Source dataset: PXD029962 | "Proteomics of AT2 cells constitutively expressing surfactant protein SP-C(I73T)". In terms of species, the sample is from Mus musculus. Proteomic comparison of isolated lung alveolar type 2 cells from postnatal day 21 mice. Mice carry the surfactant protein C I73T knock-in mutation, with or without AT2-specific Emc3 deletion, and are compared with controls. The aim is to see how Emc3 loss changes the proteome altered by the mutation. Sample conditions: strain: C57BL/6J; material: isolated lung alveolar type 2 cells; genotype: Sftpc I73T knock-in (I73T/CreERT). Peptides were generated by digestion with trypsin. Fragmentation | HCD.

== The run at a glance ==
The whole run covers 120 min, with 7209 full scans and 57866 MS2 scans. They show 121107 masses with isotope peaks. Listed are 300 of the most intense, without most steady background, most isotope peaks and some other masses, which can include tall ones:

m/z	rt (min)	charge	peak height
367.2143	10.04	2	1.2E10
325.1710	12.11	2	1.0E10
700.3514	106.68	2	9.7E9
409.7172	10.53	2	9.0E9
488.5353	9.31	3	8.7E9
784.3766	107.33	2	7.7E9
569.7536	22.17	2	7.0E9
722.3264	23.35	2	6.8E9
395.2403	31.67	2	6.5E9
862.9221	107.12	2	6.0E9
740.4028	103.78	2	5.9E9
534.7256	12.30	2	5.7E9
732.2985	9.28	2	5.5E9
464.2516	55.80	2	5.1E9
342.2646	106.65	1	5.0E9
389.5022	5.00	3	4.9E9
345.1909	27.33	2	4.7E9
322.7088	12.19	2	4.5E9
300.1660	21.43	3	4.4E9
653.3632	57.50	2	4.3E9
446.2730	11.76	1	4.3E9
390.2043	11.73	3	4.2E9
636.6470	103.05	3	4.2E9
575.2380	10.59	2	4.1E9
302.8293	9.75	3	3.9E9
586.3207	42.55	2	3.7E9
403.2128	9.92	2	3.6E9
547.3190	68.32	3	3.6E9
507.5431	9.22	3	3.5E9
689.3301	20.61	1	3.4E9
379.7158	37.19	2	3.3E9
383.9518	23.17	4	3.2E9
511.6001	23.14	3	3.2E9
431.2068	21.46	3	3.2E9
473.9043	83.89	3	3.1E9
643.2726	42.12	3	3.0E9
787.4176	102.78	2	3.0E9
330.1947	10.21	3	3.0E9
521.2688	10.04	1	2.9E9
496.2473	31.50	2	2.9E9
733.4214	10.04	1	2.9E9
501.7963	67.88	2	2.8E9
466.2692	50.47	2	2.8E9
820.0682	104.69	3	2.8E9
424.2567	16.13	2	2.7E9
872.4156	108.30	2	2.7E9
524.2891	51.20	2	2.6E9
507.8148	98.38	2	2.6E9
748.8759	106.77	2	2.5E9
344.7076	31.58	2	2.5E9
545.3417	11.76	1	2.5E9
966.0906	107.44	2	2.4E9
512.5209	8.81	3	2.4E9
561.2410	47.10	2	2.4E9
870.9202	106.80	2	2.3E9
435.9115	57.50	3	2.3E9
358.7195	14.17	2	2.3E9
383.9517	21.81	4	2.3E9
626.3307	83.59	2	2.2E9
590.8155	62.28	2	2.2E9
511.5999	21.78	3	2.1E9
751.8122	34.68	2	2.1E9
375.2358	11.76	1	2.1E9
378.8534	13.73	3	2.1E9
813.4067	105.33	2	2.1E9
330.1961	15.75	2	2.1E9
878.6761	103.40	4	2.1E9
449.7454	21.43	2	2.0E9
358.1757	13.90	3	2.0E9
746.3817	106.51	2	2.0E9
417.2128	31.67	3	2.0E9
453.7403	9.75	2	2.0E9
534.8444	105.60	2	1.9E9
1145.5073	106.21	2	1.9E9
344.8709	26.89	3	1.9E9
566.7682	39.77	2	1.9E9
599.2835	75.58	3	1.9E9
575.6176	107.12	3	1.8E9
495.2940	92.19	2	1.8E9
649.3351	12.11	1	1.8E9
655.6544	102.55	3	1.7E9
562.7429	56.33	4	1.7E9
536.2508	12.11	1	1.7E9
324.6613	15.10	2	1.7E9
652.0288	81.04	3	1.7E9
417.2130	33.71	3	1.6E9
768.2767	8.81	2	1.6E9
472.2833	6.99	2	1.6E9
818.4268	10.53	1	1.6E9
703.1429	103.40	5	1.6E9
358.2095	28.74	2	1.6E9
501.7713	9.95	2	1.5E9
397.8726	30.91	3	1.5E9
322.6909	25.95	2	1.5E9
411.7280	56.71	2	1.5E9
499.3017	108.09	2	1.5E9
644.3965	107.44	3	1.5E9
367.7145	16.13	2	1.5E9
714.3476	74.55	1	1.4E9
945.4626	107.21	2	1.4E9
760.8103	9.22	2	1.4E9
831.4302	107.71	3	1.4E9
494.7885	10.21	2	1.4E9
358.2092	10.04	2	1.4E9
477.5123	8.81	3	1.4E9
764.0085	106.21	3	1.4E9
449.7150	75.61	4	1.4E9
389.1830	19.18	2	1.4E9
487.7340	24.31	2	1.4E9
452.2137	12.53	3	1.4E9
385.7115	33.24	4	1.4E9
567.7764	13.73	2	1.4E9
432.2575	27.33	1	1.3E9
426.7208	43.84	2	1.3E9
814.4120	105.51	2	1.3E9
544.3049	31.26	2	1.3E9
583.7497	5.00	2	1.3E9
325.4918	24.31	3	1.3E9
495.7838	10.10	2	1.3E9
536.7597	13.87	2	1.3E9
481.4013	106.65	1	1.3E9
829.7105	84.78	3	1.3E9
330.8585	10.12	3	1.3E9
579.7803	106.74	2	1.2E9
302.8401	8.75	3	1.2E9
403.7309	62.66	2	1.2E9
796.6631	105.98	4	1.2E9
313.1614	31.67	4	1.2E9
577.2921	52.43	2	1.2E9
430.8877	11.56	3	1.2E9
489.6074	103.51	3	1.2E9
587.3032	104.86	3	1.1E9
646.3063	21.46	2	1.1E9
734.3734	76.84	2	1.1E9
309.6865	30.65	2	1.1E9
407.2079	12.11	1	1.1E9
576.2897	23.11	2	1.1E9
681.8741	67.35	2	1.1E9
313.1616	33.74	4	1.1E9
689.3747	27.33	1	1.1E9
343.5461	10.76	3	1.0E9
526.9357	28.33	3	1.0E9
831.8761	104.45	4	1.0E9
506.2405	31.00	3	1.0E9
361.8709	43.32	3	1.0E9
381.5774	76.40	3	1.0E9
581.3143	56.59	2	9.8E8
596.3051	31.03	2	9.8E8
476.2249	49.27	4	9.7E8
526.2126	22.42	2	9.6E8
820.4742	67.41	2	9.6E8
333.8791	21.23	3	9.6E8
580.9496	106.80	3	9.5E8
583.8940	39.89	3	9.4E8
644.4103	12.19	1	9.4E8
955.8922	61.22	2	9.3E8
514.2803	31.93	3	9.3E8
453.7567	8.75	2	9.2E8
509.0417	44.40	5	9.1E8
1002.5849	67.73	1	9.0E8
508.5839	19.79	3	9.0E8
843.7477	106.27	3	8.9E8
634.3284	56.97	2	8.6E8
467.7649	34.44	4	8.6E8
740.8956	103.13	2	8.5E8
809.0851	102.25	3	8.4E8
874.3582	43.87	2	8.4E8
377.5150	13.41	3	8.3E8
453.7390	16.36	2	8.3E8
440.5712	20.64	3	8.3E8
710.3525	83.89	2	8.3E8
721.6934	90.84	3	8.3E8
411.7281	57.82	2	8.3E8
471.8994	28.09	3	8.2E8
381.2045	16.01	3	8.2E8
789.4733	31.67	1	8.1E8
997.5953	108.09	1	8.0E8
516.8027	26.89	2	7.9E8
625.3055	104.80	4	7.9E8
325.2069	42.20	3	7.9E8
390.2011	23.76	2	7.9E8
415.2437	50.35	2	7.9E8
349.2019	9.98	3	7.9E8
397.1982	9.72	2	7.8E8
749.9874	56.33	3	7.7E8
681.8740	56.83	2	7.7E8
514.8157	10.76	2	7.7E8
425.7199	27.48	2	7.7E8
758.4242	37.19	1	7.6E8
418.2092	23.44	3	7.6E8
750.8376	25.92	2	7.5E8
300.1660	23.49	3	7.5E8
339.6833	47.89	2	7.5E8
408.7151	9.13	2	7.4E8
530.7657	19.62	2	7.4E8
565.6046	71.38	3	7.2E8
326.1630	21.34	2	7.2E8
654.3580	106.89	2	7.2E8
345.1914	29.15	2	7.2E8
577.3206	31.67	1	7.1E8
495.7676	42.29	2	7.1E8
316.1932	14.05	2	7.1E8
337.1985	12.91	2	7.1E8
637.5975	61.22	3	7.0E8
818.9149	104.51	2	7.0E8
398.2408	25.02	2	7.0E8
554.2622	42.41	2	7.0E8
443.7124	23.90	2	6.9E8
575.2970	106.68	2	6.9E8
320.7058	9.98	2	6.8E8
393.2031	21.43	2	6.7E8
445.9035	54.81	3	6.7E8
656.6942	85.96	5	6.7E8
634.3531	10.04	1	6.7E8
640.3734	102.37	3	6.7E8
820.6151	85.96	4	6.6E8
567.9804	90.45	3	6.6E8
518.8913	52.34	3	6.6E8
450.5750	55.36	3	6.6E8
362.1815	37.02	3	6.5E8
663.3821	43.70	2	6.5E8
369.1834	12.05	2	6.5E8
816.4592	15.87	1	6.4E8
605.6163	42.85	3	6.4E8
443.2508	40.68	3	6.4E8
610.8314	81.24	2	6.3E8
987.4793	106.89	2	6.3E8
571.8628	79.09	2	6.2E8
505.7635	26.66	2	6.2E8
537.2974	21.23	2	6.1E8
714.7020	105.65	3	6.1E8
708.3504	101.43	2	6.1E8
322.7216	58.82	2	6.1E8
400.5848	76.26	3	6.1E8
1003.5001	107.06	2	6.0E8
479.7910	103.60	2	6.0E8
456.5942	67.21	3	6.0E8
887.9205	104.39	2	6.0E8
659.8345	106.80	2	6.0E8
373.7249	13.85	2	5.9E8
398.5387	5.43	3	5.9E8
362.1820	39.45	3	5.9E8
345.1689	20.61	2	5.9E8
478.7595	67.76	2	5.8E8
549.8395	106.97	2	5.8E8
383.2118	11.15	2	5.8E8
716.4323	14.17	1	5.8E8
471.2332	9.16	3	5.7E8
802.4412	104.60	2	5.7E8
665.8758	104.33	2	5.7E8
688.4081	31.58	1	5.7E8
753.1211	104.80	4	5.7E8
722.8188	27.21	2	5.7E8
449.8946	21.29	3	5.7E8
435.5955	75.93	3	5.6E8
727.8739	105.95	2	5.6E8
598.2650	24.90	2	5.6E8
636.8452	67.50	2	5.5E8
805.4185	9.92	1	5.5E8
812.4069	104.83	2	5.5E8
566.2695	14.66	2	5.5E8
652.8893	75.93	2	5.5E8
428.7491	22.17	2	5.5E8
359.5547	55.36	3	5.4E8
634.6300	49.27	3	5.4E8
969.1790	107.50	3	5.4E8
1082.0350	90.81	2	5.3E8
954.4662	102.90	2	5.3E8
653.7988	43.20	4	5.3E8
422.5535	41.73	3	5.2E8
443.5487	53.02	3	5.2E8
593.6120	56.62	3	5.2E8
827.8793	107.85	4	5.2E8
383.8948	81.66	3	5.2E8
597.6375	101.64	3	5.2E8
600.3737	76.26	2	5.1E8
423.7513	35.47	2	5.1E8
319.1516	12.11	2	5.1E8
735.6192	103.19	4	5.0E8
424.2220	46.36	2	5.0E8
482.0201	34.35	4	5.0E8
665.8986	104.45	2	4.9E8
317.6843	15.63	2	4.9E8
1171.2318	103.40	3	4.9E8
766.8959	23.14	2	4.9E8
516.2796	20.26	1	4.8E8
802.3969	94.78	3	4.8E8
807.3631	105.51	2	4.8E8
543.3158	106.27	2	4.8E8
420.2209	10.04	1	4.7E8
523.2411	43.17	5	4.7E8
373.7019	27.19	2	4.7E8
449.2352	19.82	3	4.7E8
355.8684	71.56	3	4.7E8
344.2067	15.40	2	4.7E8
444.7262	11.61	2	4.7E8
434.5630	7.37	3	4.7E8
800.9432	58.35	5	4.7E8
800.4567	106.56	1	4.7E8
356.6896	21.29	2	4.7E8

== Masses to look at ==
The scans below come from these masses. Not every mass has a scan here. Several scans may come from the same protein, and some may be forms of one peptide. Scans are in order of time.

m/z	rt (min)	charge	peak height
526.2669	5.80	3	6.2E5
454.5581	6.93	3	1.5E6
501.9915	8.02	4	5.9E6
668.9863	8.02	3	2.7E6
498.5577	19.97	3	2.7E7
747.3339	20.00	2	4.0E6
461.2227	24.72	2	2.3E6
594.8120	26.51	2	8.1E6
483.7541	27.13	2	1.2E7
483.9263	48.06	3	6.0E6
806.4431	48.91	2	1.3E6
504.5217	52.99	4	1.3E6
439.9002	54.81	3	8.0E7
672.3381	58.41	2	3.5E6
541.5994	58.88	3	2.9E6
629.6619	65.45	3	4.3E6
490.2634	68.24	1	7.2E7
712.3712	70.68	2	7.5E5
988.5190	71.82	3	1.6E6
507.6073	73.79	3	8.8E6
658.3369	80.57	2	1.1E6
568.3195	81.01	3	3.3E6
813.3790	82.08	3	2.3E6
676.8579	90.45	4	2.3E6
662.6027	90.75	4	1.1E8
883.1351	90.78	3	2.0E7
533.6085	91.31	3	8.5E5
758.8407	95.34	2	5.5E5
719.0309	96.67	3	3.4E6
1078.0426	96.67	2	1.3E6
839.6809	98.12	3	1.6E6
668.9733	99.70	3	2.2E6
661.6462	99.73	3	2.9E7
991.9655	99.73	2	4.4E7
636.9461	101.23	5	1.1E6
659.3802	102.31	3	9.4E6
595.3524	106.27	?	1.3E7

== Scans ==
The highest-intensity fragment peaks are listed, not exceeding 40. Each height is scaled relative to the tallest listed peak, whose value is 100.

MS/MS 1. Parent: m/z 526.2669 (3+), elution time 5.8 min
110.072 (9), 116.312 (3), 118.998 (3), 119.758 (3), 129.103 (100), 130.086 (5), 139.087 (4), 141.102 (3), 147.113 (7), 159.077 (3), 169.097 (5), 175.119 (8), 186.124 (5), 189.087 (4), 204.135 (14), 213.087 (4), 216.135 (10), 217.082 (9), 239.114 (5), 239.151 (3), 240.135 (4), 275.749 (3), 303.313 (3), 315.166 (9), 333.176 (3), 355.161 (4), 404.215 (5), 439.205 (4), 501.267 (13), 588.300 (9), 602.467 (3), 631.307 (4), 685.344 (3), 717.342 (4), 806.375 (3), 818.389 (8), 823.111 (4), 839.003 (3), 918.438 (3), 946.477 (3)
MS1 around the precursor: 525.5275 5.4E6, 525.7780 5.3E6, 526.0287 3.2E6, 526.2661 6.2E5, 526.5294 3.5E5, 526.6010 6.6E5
Fragment annotation:
129.103: y1-18
130.086: y1-17
147.113: y1
186.124: y2-18
204.135: y2
216.135: b2
315.166: y3-18
333.176: y3
355.161: int(PAEG)
404.215: y4
501.267: y5
588.300: y6
631.307: b6
717.342: y7
818.389: y8
946.477: y9
Candidate: SKTDAQKTESPAEGK (prob. 0.99)

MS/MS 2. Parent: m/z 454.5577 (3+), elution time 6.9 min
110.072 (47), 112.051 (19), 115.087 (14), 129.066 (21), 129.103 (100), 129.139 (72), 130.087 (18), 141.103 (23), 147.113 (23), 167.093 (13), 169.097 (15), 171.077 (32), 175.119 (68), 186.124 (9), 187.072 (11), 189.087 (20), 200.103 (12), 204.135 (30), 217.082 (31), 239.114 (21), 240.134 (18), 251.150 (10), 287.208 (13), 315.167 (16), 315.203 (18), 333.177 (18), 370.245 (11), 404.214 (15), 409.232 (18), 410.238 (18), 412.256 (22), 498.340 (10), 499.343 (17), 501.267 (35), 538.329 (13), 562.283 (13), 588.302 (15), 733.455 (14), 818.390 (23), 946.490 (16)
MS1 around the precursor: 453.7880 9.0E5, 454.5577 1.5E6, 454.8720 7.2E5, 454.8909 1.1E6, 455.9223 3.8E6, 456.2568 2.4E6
Compared with scan 1, the neutral mass is about 215.13 Da lighter. Recurring here: scan 1's y1, y2, y3, y4, y5, y6, y8 and y9.
Fragment annotation:
129.103: y1-18
130.087: y1-17
147.113: y1
167.093: y3^2+
186.124: y2-18
189.087: a2
204.135: y2
217.082: b2
315.167: y3-18
333.177: y3
404.214: y4
501.267: y5
588.302: y6
818.390: y8
946.490: y9
Candidate: TDAQKTESPAEGK (prob. 0.99)

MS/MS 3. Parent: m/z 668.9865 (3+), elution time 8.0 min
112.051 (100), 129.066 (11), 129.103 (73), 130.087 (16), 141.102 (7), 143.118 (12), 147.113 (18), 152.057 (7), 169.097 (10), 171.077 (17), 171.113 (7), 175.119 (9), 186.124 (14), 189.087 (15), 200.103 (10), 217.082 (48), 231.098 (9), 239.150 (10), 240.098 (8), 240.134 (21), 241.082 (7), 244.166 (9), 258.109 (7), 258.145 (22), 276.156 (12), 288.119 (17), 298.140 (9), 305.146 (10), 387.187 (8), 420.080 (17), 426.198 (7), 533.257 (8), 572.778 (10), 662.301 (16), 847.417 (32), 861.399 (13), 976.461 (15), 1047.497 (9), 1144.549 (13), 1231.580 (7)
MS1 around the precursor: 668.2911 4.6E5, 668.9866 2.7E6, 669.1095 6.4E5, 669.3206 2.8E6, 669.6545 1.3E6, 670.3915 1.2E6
Against scan 2, this peptide measures about 643.29 Da heavier. Shared peaks include that scan's b2 and y1. Shifted by that mass: that scan's y2 to 847.417 (y7 here), y3 to 976.461 (y8 here), y4 to 1047.497 (y9 here), y5 to 1144.549 (y10 here), y6 to 1231.580 (y11 here).
Fragment annotation:
129.103: y1-18
130.087: y1-17
141.102: int(PA-28)
147.113: y1
169.097: int(PA)
186.124: int(GK)
189.087: a2
200.103: int(AQ)
217.082: b2
231.098: int(TE)
240.098: int(EQ-18)
258.109: int(EQ)
258.145: y2-18
276.156: y2
288.119: b3
298.140: int(PAE)
387.187: y3-18
533.257: y4
572.778: y10^2+
662.301: y5
847.417: y7
861.399: b8
976.461: y8
1047.497: y9
1144.549: y10
1231.580: y11
Candidate: TDAQKTESPAEGKEQEEK (prob. 0.99)

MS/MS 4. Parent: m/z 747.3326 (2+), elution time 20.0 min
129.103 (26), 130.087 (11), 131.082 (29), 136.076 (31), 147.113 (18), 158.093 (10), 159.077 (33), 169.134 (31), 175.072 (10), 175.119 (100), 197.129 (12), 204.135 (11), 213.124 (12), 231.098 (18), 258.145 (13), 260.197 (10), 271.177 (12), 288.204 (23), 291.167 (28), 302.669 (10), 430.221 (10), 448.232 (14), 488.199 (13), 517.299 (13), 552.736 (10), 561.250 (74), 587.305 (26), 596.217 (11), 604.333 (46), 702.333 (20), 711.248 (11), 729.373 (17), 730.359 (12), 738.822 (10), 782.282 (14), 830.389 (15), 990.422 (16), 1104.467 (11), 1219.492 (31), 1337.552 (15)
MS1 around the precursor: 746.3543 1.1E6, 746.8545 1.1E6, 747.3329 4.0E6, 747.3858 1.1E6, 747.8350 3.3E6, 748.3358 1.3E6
Fragment annotation:
131.082: a2
158.093: y1-17
159.077: b2
175.119: y1
258.145: b3
430.221: int(SWR)
517.299: y3
552.736: y8-17^2+
561.250: y8^2+
587.305: y4-17
604.333: y4
702.333: y5-17
738.822: precursor-17^2+
830.389: y6-17
990.422: y7-17
1104.467: y8-17
1219.492: y9-17
Candidate: SAVDNC(+57.02)QDSWRR (prob. 0.99)

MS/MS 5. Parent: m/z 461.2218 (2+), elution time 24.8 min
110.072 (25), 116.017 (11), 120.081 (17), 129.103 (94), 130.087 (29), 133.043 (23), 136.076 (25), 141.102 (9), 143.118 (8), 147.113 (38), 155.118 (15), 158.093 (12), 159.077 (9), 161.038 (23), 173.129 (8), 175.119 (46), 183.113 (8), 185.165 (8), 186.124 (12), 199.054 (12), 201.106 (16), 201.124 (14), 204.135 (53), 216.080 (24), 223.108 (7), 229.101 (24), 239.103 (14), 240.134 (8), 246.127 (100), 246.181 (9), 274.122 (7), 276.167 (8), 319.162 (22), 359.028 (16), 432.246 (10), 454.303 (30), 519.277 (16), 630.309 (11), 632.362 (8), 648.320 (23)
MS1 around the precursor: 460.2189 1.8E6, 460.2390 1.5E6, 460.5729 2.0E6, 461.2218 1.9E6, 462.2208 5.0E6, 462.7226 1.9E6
Fragment annotation:
129.103: y1-18
130.087: y1-17
133.043: a1
147.113: y1
186.124: y2-18
204.135: y2
246.127: a2
274.122: b2
319.162: y3
432.246: y4
519.277: y5
630.309: y6-18
648.320: y6
Candidate: C(+57.02)IESLDGK (prob. 0.99)

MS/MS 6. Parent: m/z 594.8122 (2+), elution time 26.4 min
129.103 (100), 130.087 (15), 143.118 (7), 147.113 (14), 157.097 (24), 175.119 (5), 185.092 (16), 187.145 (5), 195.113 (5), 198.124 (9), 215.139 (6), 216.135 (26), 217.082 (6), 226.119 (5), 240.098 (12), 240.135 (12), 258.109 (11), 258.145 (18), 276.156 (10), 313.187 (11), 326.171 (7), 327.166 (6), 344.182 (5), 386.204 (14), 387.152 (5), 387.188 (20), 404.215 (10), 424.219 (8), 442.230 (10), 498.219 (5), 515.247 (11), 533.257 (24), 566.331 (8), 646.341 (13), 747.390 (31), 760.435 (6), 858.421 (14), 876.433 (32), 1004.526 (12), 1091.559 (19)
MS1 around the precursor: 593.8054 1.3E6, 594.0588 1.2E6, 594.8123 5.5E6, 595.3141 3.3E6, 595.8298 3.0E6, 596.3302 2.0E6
Fragment annotation: no ion series assigned
Candidate: unknown

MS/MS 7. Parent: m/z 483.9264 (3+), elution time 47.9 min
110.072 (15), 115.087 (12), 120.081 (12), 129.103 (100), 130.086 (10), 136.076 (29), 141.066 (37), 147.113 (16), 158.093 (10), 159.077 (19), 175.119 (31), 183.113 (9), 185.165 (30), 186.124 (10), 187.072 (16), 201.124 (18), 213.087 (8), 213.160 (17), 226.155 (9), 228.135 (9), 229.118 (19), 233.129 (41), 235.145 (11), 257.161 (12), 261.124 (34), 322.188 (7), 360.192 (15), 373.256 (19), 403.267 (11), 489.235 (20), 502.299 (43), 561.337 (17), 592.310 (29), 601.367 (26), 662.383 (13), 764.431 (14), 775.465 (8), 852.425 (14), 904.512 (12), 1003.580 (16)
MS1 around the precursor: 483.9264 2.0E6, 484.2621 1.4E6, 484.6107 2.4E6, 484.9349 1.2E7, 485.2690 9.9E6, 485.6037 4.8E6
Fragment annotation:
129.103: y1-18
130.086: y1-17
136.076: Y immonium
147.113: y1
159.077: a2
187.072: b2
257.161: int(AGK)
360.192: int(PYV)
403.267: y4
489.235: int(PYVE)
502.299: y10^2+
561.337: y6
662.383: y7
775.465: y8
904.512: y9
1003.580: y10
Candidate: ADPYVEITGTAGKK (prob. 0.99)

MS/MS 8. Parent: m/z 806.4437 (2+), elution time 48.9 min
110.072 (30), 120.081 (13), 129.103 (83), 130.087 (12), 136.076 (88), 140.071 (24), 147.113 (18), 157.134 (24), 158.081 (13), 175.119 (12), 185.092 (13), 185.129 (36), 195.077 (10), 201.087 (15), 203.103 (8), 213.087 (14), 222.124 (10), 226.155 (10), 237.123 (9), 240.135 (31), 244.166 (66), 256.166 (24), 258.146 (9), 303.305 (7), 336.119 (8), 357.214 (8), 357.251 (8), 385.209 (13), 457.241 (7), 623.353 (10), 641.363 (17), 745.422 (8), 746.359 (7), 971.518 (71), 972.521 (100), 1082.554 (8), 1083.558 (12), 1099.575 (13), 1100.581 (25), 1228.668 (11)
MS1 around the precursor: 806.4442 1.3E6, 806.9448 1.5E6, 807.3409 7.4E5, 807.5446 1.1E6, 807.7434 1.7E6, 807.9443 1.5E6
Fragment annotation:
157.134: a2
175.119: y1
185.129: b2
256.166: b3
357.214: a4
385.209: b4
457.241: int(AEKQ)
623.353: b6-18
641.363: b6
745.422: y6
971.518: y8
1082.554: y9-17
1099.575: y9
Candidate: ALAEKQPELQISER (prob. 0.99)

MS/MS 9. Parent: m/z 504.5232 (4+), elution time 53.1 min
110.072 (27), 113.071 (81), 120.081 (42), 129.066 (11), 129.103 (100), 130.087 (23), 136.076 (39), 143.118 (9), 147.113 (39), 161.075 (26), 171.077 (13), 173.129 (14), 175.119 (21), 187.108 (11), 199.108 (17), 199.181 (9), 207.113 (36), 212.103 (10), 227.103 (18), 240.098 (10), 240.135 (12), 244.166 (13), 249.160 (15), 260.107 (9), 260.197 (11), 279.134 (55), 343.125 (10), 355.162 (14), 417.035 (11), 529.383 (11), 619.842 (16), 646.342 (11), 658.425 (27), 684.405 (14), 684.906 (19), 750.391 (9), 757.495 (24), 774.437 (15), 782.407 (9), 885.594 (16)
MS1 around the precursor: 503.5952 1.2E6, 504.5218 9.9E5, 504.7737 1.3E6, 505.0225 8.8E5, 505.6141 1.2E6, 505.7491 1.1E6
Fragment annotation:
129.103: y1-18
130.087: y1-17
147.113: y1
161.075: a2
355.162: int(PEQ)
529.383: y4
658.425: y5
684.405: y11^2+
684.906: y11^2+ isotope
757.495: y6
885.594: y7
Candidate: GMGDSTVPEQQKVELLRK (prob. 0.90)

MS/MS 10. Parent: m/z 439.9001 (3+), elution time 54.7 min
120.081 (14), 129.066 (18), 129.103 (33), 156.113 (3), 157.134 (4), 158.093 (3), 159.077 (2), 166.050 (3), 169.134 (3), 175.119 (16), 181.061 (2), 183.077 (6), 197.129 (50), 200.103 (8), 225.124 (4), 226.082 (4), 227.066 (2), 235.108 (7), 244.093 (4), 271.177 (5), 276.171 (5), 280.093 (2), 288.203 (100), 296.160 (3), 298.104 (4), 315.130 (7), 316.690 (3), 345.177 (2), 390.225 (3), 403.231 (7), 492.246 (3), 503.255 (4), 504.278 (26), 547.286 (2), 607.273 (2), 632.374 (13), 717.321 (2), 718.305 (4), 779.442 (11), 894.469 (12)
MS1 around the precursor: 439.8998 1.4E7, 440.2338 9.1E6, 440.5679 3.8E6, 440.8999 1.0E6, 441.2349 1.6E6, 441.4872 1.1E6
Fragment annotation: no ion series assigned
Candidate: unassigned

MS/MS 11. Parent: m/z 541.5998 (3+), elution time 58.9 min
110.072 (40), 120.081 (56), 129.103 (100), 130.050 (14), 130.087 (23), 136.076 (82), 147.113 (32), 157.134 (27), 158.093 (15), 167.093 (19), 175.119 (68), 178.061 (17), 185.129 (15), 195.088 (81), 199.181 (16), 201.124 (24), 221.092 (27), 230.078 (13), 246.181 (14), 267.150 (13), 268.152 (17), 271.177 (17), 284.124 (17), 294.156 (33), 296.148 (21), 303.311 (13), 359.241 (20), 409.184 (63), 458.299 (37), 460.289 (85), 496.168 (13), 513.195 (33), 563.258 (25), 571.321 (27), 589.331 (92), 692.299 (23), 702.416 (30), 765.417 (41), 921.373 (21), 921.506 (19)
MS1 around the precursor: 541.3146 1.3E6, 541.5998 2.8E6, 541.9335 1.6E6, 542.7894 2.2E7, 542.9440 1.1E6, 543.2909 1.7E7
Fragment annotation:
110.072: H immonium
157.134: int(AL-28)
158.093: y1-17
167.093: a2
175.119: y1
185.129: int(AL)
195.088: b2
230.078: int(ND)
271.177: y2-17
284.124: int(PGE)
294.156: b3
359.241: y3
409.184: b4
460.289: y4
513.195: int(PGEND)
563.258: b6
571.321: y5-18
589.331: y5
692.299: b7
702.416: y6
921.373: b9
Candidate: GHVDPGENDLETALR (prob. 0.99)

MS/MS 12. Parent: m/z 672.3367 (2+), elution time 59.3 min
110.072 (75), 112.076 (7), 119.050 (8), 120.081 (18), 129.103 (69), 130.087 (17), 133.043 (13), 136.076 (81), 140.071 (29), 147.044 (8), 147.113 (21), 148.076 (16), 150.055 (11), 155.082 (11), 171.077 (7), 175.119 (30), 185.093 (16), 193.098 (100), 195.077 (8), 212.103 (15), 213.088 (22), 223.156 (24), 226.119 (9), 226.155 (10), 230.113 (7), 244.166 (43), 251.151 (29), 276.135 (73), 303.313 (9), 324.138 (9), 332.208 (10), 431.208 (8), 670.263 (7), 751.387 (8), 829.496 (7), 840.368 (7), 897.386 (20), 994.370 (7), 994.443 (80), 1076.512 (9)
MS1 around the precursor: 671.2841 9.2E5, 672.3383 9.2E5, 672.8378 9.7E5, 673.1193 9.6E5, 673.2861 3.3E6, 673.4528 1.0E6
Fragment annotation: no ion series assigned
Candidate: none found

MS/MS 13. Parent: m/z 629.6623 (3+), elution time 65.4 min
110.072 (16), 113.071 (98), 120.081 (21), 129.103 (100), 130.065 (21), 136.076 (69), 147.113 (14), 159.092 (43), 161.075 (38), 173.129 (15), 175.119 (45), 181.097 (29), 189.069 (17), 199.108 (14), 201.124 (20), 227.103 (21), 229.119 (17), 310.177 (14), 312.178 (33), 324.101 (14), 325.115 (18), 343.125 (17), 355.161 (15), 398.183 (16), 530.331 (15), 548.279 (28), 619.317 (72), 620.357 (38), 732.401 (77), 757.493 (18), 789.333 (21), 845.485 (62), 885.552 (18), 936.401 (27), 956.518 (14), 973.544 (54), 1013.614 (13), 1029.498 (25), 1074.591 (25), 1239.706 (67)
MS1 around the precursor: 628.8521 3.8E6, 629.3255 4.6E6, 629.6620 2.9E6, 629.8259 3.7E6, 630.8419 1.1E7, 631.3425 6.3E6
Against scan 9, this peptide measures about 128.10 Da lighter. Moved by the same mass, divided by the ion's charge: scan 9's y5 to 530.331 (y4 here), y7 to 757.493 (y6 here), y11^2+ to 620.357 (y10^2+ here).
Fragment annotation:
161.075: a2
175.119: y1
189.069: b2
355.161: int(PEQ)
530.331: y4
620.357: y10^2+
757.493: y6
885.552: y7
1013.614: y8
1239.706: y10
Candidate: GMGDSTVPEQQKVELLR (prob. 0.90)

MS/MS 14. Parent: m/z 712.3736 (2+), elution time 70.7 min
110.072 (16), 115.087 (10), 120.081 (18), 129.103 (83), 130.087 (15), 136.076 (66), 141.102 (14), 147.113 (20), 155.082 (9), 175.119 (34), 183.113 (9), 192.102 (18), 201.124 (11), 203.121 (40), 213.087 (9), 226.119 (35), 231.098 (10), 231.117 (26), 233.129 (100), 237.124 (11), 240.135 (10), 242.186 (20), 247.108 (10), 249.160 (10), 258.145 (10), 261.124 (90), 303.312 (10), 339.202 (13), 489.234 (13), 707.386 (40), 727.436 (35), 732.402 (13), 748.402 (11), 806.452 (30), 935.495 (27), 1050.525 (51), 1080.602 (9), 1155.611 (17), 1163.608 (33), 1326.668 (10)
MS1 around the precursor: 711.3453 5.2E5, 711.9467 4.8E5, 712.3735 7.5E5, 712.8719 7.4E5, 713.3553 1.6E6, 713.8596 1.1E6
Fragment annotation:
120.081: F immonium
136.076: Y immonium
175.119: y1
233.129: a2
240.135: int(KE-18)
258.145: int(KE)
261.124: b2
489.234: b4
707.386: y6
806.452: y7
935.495: y8
1050.525: y9
1163.608: y10
1326.668: y11
Candidate: PYIDEVGAFKER (prob. 0.90)

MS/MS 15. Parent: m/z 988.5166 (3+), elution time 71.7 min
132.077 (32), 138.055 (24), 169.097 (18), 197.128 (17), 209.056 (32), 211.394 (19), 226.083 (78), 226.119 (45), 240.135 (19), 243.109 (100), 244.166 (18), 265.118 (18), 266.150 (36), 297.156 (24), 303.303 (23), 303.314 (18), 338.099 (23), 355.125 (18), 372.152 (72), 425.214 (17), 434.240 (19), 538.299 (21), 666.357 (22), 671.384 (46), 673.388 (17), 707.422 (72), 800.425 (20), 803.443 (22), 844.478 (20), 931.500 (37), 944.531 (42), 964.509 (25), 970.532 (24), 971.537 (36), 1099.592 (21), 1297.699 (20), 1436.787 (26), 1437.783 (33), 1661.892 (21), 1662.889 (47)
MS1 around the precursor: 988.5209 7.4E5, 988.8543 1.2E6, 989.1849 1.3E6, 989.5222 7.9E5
Fragment annotation:
226.083: b2-17
240.135: int(APA)
243.109: b2
266.150: int(PPA)
297.156: int(PAQ)
355.125: b3-17
372.152: b3
425.214: int(PAQQ)
434.240: int(PPAPA)
538.299: int(PAQQL)
666.357: int(PAQQLQ)
671.384: y6
800.425: y7
970.532: y9
1436.787: y14
1437.783: y14 isotope
1661.892: y16
Candidate: NQEPPAPAQQLQPQPAAVQGLEPARAEK (prob. 0.90)

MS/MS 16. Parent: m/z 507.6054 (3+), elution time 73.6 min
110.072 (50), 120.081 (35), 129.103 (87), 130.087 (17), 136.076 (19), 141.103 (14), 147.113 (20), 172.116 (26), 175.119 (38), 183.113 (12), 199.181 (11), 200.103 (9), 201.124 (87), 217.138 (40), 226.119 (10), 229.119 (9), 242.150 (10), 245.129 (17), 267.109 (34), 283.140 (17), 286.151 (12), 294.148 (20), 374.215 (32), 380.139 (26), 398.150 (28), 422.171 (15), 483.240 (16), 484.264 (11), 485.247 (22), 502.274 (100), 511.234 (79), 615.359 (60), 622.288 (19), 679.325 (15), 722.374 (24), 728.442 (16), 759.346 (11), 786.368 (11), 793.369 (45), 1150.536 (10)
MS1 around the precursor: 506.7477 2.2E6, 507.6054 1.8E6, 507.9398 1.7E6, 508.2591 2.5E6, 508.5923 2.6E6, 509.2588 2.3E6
Fragment annotation:
110.072: H immonium
175.119: y1
200.103: int(QA)
242.150: int(IQ)
267.109: b2
283.140: int(PAN)
286.151: y2-17
374.215: y3
380.139: b3-18
398.150: b3
483.240: a4
484.264: y4-18
485.247: y4-17
502.274: y4
511.234: b4
615.359: y5
679.325: b6
728.442: y6
793.369: b7
Candidate: HEMLPANLIQAQR (prob. 0.99)
Likely also present: MIKPFFHSLC(+57.02)DK/3 at m/z 508.26, with y1 147.113, y3 422.171, y5 622.288, y6 759.346, y9 1150.536

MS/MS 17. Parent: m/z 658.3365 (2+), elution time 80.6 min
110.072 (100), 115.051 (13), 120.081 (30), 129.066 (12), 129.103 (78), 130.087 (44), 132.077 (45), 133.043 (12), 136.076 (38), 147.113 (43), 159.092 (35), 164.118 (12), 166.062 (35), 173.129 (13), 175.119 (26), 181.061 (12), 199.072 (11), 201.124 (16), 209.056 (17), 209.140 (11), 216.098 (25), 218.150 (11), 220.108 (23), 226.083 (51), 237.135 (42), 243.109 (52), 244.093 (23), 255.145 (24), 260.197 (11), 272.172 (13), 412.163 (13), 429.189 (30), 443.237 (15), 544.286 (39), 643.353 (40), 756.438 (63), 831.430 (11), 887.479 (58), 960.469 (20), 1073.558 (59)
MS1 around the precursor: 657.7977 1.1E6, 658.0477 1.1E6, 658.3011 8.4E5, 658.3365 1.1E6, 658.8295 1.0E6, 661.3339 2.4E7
Fragment annotation:
159.092: W immonium
173.129: int(VT-28)
175.119: y1
201.124: int(VT)
226.083: b2-17
243.109: b2
255.145: y2-17
272.172: y2
412.163: b3-17
429.189: b3
443.237: y4
544.286: y5
643.353: y6
756.438: y7
887.479: y8
1073.558: y9
Candidate: NQWMLVTGNPR (prob. 0.99)

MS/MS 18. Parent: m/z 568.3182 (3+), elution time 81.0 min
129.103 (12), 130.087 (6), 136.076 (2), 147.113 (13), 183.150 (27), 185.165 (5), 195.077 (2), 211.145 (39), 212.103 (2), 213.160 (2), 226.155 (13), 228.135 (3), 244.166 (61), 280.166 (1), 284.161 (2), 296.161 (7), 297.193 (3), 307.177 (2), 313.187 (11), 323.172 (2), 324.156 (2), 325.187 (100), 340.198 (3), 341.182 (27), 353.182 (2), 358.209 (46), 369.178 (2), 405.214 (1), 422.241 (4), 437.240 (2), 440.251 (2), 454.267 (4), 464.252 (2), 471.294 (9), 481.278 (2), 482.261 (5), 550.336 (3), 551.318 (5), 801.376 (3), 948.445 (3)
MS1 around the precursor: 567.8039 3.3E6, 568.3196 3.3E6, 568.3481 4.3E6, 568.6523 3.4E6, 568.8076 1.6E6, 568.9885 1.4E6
Fragment annotation:
129.103: y1-18
130.087: y1-17
147.113: y1
185.165: a2
213.160: b2
801.376: y7
948.445: y8
Candidate: VITTVLKFPDDQAQK (prob. 0.90)

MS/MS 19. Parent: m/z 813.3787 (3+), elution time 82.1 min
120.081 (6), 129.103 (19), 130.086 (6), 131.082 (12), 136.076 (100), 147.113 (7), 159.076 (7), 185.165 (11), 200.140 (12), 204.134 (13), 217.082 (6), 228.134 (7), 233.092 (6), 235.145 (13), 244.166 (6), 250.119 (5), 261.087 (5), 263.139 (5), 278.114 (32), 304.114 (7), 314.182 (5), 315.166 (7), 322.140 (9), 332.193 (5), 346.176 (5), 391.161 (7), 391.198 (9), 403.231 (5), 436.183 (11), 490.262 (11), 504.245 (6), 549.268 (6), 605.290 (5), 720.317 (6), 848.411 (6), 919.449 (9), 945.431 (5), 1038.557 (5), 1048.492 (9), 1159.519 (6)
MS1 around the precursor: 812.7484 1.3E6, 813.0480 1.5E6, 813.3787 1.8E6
Fragment annotation:
120.081: F immonium
129.103: y1-18
130.086: y1-17
131.082: a2
136.076: Y immonium
147.113: y1
159.076: b2
200.140: int(AK)
204.134: y2
217.082: int(SE)
228.134: int(NI)
235.145: int(YV-28)
250.119: int(YN-28)
263.139: int(YV)
278.114: int(YN)
304.114: int(SES)
314.182: y3-18
315.166: y3-17
322.140: b3
332.193: y3
391.198: int(YNI)
403.231: y4
436.183: b4
490.262: y5
549.268: b5
605.290: y6
720.317: y7
848.411: y8
919.449: y9
1048.492: y10
1159.519: y11-17
Candidate: SAYNIYVSESFQEAKDDSAQGK selected as M+1 (prob. 0.85)

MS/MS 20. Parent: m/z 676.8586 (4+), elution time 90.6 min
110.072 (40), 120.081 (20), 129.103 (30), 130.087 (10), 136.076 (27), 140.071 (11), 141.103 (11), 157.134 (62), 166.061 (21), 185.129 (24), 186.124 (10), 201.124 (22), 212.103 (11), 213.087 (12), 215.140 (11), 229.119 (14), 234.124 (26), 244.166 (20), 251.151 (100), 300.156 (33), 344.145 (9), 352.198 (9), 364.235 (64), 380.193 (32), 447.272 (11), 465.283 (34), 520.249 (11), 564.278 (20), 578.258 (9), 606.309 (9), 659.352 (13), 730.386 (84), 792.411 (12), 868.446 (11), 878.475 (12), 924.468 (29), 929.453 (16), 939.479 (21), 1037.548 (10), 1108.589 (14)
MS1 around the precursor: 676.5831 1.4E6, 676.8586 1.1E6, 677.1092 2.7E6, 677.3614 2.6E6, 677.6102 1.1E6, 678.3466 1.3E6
Fragment annotation:
110.072: H immonium
157.134: a2
185.129: b2
300.156: b3
344.145: int(DLD)
520.249: y6
730.386: y8
924.468: y10
1037.548: y11
1108.589: y12
Candidate: ALDLDPSK(+57.02)TNVSGGAIALGHPLGGSGSR (prob. 0.35)

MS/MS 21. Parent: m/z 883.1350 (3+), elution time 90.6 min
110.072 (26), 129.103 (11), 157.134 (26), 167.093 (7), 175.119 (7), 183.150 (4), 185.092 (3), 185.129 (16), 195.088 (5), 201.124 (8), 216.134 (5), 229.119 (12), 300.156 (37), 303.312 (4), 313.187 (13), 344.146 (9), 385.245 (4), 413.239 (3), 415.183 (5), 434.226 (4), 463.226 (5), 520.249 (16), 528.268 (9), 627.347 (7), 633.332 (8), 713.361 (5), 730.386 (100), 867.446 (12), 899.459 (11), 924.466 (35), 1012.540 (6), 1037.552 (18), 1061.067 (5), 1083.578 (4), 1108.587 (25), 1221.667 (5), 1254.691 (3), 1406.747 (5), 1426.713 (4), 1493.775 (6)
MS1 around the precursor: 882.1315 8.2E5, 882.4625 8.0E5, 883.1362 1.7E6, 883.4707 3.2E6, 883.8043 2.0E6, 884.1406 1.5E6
Fragment annotation:
110.072: H immonium
157.134: a2
167.093: int(GH-28)
175.119: y1
185.092: int(PS)
185.129: b2
195.088: int(GH)
201.124: int(LD-28)
216.134: int(SK)
229.119: int(LD)
300.156: b3
313.187: int(PSK)
344.146: int(DLD)
385.245: a4
413.239: b4
434.226: y9^2+
463.226: y5
520.249: y6
528.268: b5
627.347: int(PSKTNV)
633.332: y7
713.361: y8-17
730.386: y8
867.446: y9
924.466: y10
1037.552: y11
1108.587: y12
1221.667: y13
1406.747: y16
1426.713: b15
1493.775: y17
Candidate: ALDLDPSKTNVSGGAIALGHPLGGSGSR (prob. 0.99)

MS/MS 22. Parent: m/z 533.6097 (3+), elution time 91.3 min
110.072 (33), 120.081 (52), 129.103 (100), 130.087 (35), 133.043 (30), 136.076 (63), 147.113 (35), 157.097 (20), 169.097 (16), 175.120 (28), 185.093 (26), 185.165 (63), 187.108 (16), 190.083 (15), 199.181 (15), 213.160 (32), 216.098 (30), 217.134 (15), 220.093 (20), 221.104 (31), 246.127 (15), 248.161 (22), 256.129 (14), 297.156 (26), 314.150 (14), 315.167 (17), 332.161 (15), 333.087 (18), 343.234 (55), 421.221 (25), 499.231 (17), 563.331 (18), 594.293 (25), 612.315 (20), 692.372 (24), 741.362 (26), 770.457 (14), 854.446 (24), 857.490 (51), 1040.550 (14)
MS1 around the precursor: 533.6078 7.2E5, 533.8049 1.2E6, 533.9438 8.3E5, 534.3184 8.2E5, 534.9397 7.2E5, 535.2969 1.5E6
Fragment annotation:
120.081: F immonium
133.043: C(cam) immonium
136.076: Y immonium
175.120: y1
333.087: b3
563.331: y4
692.372: y5
1040.550: y8
Candidate: DGC(+57.02)ILGYKEQFLR (prob. 0.90)
Likely also present: IPSWQIPVK/2 at m/z 534.32, with y1 147.113, y3 343.234, b5 612.315, y6 770.457, y7 857.490

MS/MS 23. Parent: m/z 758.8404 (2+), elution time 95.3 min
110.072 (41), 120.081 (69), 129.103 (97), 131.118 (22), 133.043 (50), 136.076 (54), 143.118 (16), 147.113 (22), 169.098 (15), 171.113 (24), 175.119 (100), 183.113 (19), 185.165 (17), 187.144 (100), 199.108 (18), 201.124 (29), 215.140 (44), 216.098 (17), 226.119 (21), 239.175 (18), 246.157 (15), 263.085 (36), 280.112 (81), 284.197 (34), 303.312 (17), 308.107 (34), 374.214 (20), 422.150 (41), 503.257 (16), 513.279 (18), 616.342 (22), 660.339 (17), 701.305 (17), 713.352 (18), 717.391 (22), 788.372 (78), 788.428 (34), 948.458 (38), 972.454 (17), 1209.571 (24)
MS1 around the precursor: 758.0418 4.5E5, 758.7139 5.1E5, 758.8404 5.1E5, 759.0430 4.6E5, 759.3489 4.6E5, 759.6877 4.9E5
Fragment annotation:
120.081: F immonium
133.043: a1
175.119: y1
187.144: int(TI-28)
215.140: int(TI)
246.157: y2
280.112: a2
308.107: b2
374.214: y3
422.150: b3
503.257: y4
616.342: y5
717.391: y6
788.428: y7
948.458: y8
1209.571: y10
Candidate: C(+57.02)FNFC(+57.02)ATIEQAR (prob. 0.99)

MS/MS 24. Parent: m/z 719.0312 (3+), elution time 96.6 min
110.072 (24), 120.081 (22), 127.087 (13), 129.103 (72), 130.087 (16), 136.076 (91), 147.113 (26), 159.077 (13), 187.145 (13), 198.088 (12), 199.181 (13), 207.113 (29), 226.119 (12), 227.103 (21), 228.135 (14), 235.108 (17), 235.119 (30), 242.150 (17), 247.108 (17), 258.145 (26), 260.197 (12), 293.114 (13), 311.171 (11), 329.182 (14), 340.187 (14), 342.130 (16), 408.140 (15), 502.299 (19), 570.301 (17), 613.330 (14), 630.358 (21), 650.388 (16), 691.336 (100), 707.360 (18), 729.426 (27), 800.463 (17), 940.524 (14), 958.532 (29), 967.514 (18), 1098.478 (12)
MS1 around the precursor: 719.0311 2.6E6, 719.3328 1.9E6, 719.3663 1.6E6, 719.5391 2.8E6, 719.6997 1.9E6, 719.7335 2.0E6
Fragment annotation:
129.103: y1-18
130.087: y1-17
136.076: Y immonium
147.113: y1
159.077: int(SA)
207.113: a2
228.135: int(VQ)
235.108: b2
242.150: int(LQ)
258.145: y2-17
293.114: int(YE)
329.182: int(GSAL)
408.140: int(YED)
502.299: y4
613.330: y5-17
630.358: y5
691.336: b7
729.426: y6
800.463: y7
940.524: y9-18
958.532: y9
1098.478: b10
Candidate: YAGSALQYEDVGTAVQNLQK (prob. 0.90)

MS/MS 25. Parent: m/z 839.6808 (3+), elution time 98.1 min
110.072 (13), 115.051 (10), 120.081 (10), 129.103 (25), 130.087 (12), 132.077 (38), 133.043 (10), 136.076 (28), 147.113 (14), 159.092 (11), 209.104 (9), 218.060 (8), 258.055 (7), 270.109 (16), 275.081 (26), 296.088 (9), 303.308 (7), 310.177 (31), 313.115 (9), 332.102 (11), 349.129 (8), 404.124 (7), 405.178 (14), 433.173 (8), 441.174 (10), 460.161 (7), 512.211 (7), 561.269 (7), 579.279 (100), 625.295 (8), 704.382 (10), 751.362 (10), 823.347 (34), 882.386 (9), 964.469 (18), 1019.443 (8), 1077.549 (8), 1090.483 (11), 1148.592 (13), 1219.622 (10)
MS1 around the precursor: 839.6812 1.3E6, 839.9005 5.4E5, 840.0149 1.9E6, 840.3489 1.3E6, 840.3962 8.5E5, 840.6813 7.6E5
Fragment annotation:
110.072: H immonium
129.103: y1-18
130.087: y1-17
133.043: C(cam) immonium
136.076: Y immonium
147.113: y1
159.092: W immonium
209.104: int(AH)
258.055: b2-17
270.109: int(DPG)
275.081: b2
310.177: y2
404.124: b3
433.173: int(PGDY)
441.174: int(HSTD)
561.269: y5-18
579.279: y5
882.386: y8
1019.443: y9
1090.483: y10
Candidate: NC(+57.02)EEDDYTTWLAHSTDPGDYK (prob. 0.90)

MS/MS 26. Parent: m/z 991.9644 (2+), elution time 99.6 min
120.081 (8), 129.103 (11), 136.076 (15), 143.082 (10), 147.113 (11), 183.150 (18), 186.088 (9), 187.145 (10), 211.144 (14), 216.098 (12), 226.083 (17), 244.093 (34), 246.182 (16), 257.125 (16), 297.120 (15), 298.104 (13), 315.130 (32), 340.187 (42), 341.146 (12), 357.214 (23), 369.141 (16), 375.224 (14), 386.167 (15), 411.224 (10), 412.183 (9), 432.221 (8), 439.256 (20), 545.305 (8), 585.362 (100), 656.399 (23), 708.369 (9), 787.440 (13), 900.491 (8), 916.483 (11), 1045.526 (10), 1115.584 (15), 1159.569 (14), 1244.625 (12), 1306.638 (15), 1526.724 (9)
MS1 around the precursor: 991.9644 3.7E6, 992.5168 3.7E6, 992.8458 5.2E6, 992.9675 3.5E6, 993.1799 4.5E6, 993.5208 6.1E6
Fragment annotation:
120.081: F immonium
129.103: y1-18
136.076: Y immonium
143.082: b2
147.113: y1
183.150: int(PI-28)
186.088: int(AN)
211.144: int(PI)
216.098: int(NE-28)
226.083: int(NE-18)
244.093: int(NE)
246.182: y2
257.125: b3
297.120: int(ANE-18)
315.130: int(ANE)
340.187: int(PIE)
357.214: y3-18
369.141: b4-17
375.224: y3
386.167: b4
411.224: int(APIE)
439.256: int(PIEV)
585.362: y5
656.399: y6
787.440: y7
916.483: y8
1045.526: y9
1159.569: y10
1306.638: y11
1526.724: y13
Candidate: AANEAGYFNEEMAPIEVK (prob. 0.99)
Likely also present: LASSEGFQKPSASLSQLESQNQLLQER/3 at m/z 992.51, with y3 432.221, y4 545.305, y7 900.491, y9 1115.584, y10 1244.625

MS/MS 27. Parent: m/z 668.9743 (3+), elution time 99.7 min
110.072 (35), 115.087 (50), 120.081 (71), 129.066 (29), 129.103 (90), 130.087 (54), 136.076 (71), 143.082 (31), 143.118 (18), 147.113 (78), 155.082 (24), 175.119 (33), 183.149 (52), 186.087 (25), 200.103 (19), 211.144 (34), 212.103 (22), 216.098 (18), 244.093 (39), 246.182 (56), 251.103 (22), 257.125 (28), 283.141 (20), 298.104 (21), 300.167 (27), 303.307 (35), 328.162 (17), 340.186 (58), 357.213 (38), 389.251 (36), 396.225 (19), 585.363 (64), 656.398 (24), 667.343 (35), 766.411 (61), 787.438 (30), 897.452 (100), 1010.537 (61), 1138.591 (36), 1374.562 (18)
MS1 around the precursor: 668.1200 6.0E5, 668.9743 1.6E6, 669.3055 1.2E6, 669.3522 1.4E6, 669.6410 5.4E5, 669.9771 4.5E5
Fragment annotation:
115.087: a2
120.081: F immonium
129.103: y1-18
130.087: y1-17
136.076: Y immonium
143.082: b2
147.113: y1
246.182: y2
257.125: b3
340.186: int(PIE)
357.213: y3-18
585.363: y5
656.398: y6
787.438: y7
Candidate: AANEAGYFNEEMAPIEVK with a sodium ion in place of a proton (+21.982 Da) (unlocalised) (prob. 0.40)

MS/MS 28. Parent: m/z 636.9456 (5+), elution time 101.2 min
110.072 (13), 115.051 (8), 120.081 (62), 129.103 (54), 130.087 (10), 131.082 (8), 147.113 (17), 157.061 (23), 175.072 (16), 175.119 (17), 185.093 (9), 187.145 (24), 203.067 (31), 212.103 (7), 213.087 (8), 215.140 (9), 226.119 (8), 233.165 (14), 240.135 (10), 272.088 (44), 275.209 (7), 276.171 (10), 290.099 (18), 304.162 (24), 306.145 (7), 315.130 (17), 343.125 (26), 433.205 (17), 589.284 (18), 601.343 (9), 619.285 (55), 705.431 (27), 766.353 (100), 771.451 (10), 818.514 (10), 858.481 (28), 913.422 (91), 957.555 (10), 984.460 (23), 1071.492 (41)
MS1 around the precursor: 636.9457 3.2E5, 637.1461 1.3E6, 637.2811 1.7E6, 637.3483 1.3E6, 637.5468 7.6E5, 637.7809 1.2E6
Fragment annotation:
110.072: H immonium
120.081: F immonium
129.103: y1-18
130.087: y1-17
147.113: y1
212.103: b2-18
213.087: b2-17
275.209: y2
705.431: y6
818.514: y7
Candidate: QTMQVDEHARPQTTLEQLQKLPSVFKK (prob. 0.60)
Likely also present: SDSAFFWEER/2 at m/z 637.28, with y1 175.119, b2 203.067, b3 290.099, y2 304.162, y3 433.205, y4 619.285, y5 766.353, y6 913.422, y7 984.460, y8 1071.492

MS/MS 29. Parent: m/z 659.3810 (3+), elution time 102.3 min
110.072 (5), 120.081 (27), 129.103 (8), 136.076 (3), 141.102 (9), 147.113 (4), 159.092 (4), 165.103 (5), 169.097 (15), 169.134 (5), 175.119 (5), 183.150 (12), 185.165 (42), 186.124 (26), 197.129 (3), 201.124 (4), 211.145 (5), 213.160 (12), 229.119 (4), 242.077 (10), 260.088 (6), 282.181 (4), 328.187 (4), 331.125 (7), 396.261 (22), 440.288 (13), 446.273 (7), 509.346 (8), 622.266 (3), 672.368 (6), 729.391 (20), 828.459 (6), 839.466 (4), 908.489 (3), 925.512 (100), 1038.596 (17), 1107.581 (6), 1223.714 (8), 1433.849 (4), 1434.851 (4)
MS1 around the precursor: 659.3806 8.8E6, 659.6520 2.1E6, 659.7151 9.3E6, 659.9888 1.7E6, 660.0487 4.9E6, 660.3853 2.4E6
Fragment annotation:
141.102: int(AP-28)
169.097: int(AP)
169.134: int(PV-28)
175.119: y1
183.150: int(PI-28)
185.165: a2
197.129: int(PV)
201.124: int(LD-28)
211.145: int(PI)
213.160: b2
229.119: int(LD)
242.077: int(DSG-18)
260.088: int(DSG)
282.181: int(API)
328.187: b3
331.125: int(DSGA)
396.261: int(PIK(+57.02))
446.273: y4
509.346: int(PIK(+57.02)I)
672.368: y6
729.391: y7
828.459: y8
908.489: y9-17
925.512: y9
1038.596: y10
1223.714: y11
1433.849: y13
1434.851: y13 isotope
Candidate: VLDSGAPIK(+57.02)IPVGPETLGR (prob. 0.90)

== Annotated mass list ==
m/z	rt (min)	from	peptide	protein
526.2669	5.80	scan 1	SKTDAQKTESPAEGK	Matr3
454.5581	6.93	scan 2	TDAQKTESPAEGK	Matr3
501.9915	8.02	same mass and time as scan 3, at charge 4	TDAQKTESPAEGKEQEEK	Matr3
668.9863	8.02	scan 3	TDAQKTESPAEGKEQEEK	Matr3
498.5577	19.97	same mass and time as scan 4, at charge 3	SAVDNC(+57.02)QDSWRR	Pgd
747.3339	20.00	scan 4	SAVDNC(+57.02)QDSWRR	Pgd
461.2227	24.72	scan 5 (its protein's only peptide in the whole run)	C(+57.02)IESLDGK	Dnaaf5 (rests on one peptide)
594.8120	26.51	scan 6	unknown	-
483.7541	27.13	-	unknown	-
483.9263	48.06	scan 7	ADPYVEITGTAGKK	Samhd1
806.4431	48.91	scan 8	ALAEKQPELQISER	Samhd1
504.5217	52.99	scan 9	GMGDSTVPEQQKVELLRK	Crat
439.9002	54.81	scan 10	unknown	-
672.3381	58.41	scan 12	unknown	-
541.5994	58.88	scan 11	GHVDPGENDLETALR	Nudt2
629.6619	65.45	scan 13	GMGDSTVPEQQKVELLR	Crat
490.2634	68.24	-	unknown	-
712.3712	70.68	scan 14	PYIDEVGAFKER	Mpz
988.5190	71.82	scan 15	NQEPPAPAQQLQPQPAAVQGLEPARAEK	Tmem165
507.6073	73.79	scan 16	HEMLPANLIQAQR	Pgd
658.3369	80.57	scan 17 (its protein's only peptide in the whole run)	NQWMLVTGNPR	Cfap161 (rests on one peptide)
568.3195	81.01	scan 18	VITTVLKFPDDQAQK	Golga4
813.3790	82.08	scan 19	SAYNIYVSESFQEAKDDSAQGK selected as M+1	Tfam
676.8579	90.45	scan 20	ALDLDPSK(+57.02)TNVSGGAIALGHPLGGSGSR (only a guess)	Acaa2, if the peptide is right
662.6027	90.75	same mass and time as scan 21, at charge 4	ALDLDPSKTNVSGGAIALGHPLGGSGSR	Acaa2
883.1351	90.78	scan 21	ALDLDPSKTNVSGGAIALGHPLGGSGSR	Acaa2
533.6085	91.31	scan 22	DGC(+57.02)ILGYKEQFLR	Sort1
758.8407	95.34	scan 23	C(+57.02)FNFC(+57.02)ATIEQAR	Pnkp
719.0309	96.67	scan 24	YAGSALQYEDVGTAVQNLQK	Vta1
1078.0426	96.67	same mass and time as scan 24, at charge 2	YAGSALQYEDVGTAVQNLQK	Vta1
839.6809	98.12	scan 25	NC(+57.02)EEDDYTTWLAHSTDPGDYK	Sort1
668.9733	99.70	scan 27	AANEAGYFNEEMAPIEVK, carrying a sodium ion in place of a proton (+21.982 Da) at an undetermined site (only a guess)	Acaa2, if the peptide is right
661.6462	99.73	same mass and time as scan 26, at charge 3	AANEAGYFNEEMAPIEVK	Acaa2
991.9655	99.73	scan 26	AANEAGYFNEEMAPIEVK	Acaa2
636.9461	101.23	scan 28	QTMQVDEHARPQTTLEQLQKLPSVFKK (uncertain)	Acaa2, if the peptide is right
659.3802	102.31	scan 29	VLDSGAPIK(+57.02)IPVGPETLGR	Atp5f1b
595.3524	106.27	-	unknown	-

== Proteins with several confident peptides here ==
- Scans 1, 2 and 3: 3 peptides of Matrin-3 (Matr3, Q8K310). These scans cover residues 610-629 of its 846 residues.
- Scans 4 and 16: 2 peptides of 6-phosphogluconate dehydrogenase, decarboxylating (Pgd, Q9DCD0). These scans cover residues 397-408 and 435-447 of its 483 residues.
- Scans 7 and 8: 2 peptides of Deoxynucleoside triphosphate triphosphohydrolase SAMHD1 (Samhd1, Q60710). These scans cover residues 213-226 and 436-449 of its 658 residues.
- Scans 9 and 13: 2 peptides of Carnitine O-acetyltransferase (Crat, P47934). These scans cover residues 481-498 of its 626 residues.
- Scans 21 and 26: 2 peptides of 3-ketoacyl-CoA thiolase, mitochondrial (Acaa2, Q8BWT1). These scans cover residues 192-209 and 333-360 of its 397 residues. Scans 20, 27 and 28 may belong here too.
- Scans 22 and 25: 2 peptides of Sortilin (Sort1, Q6PHU5). These scans cover residues 609-642 of its 825 residues.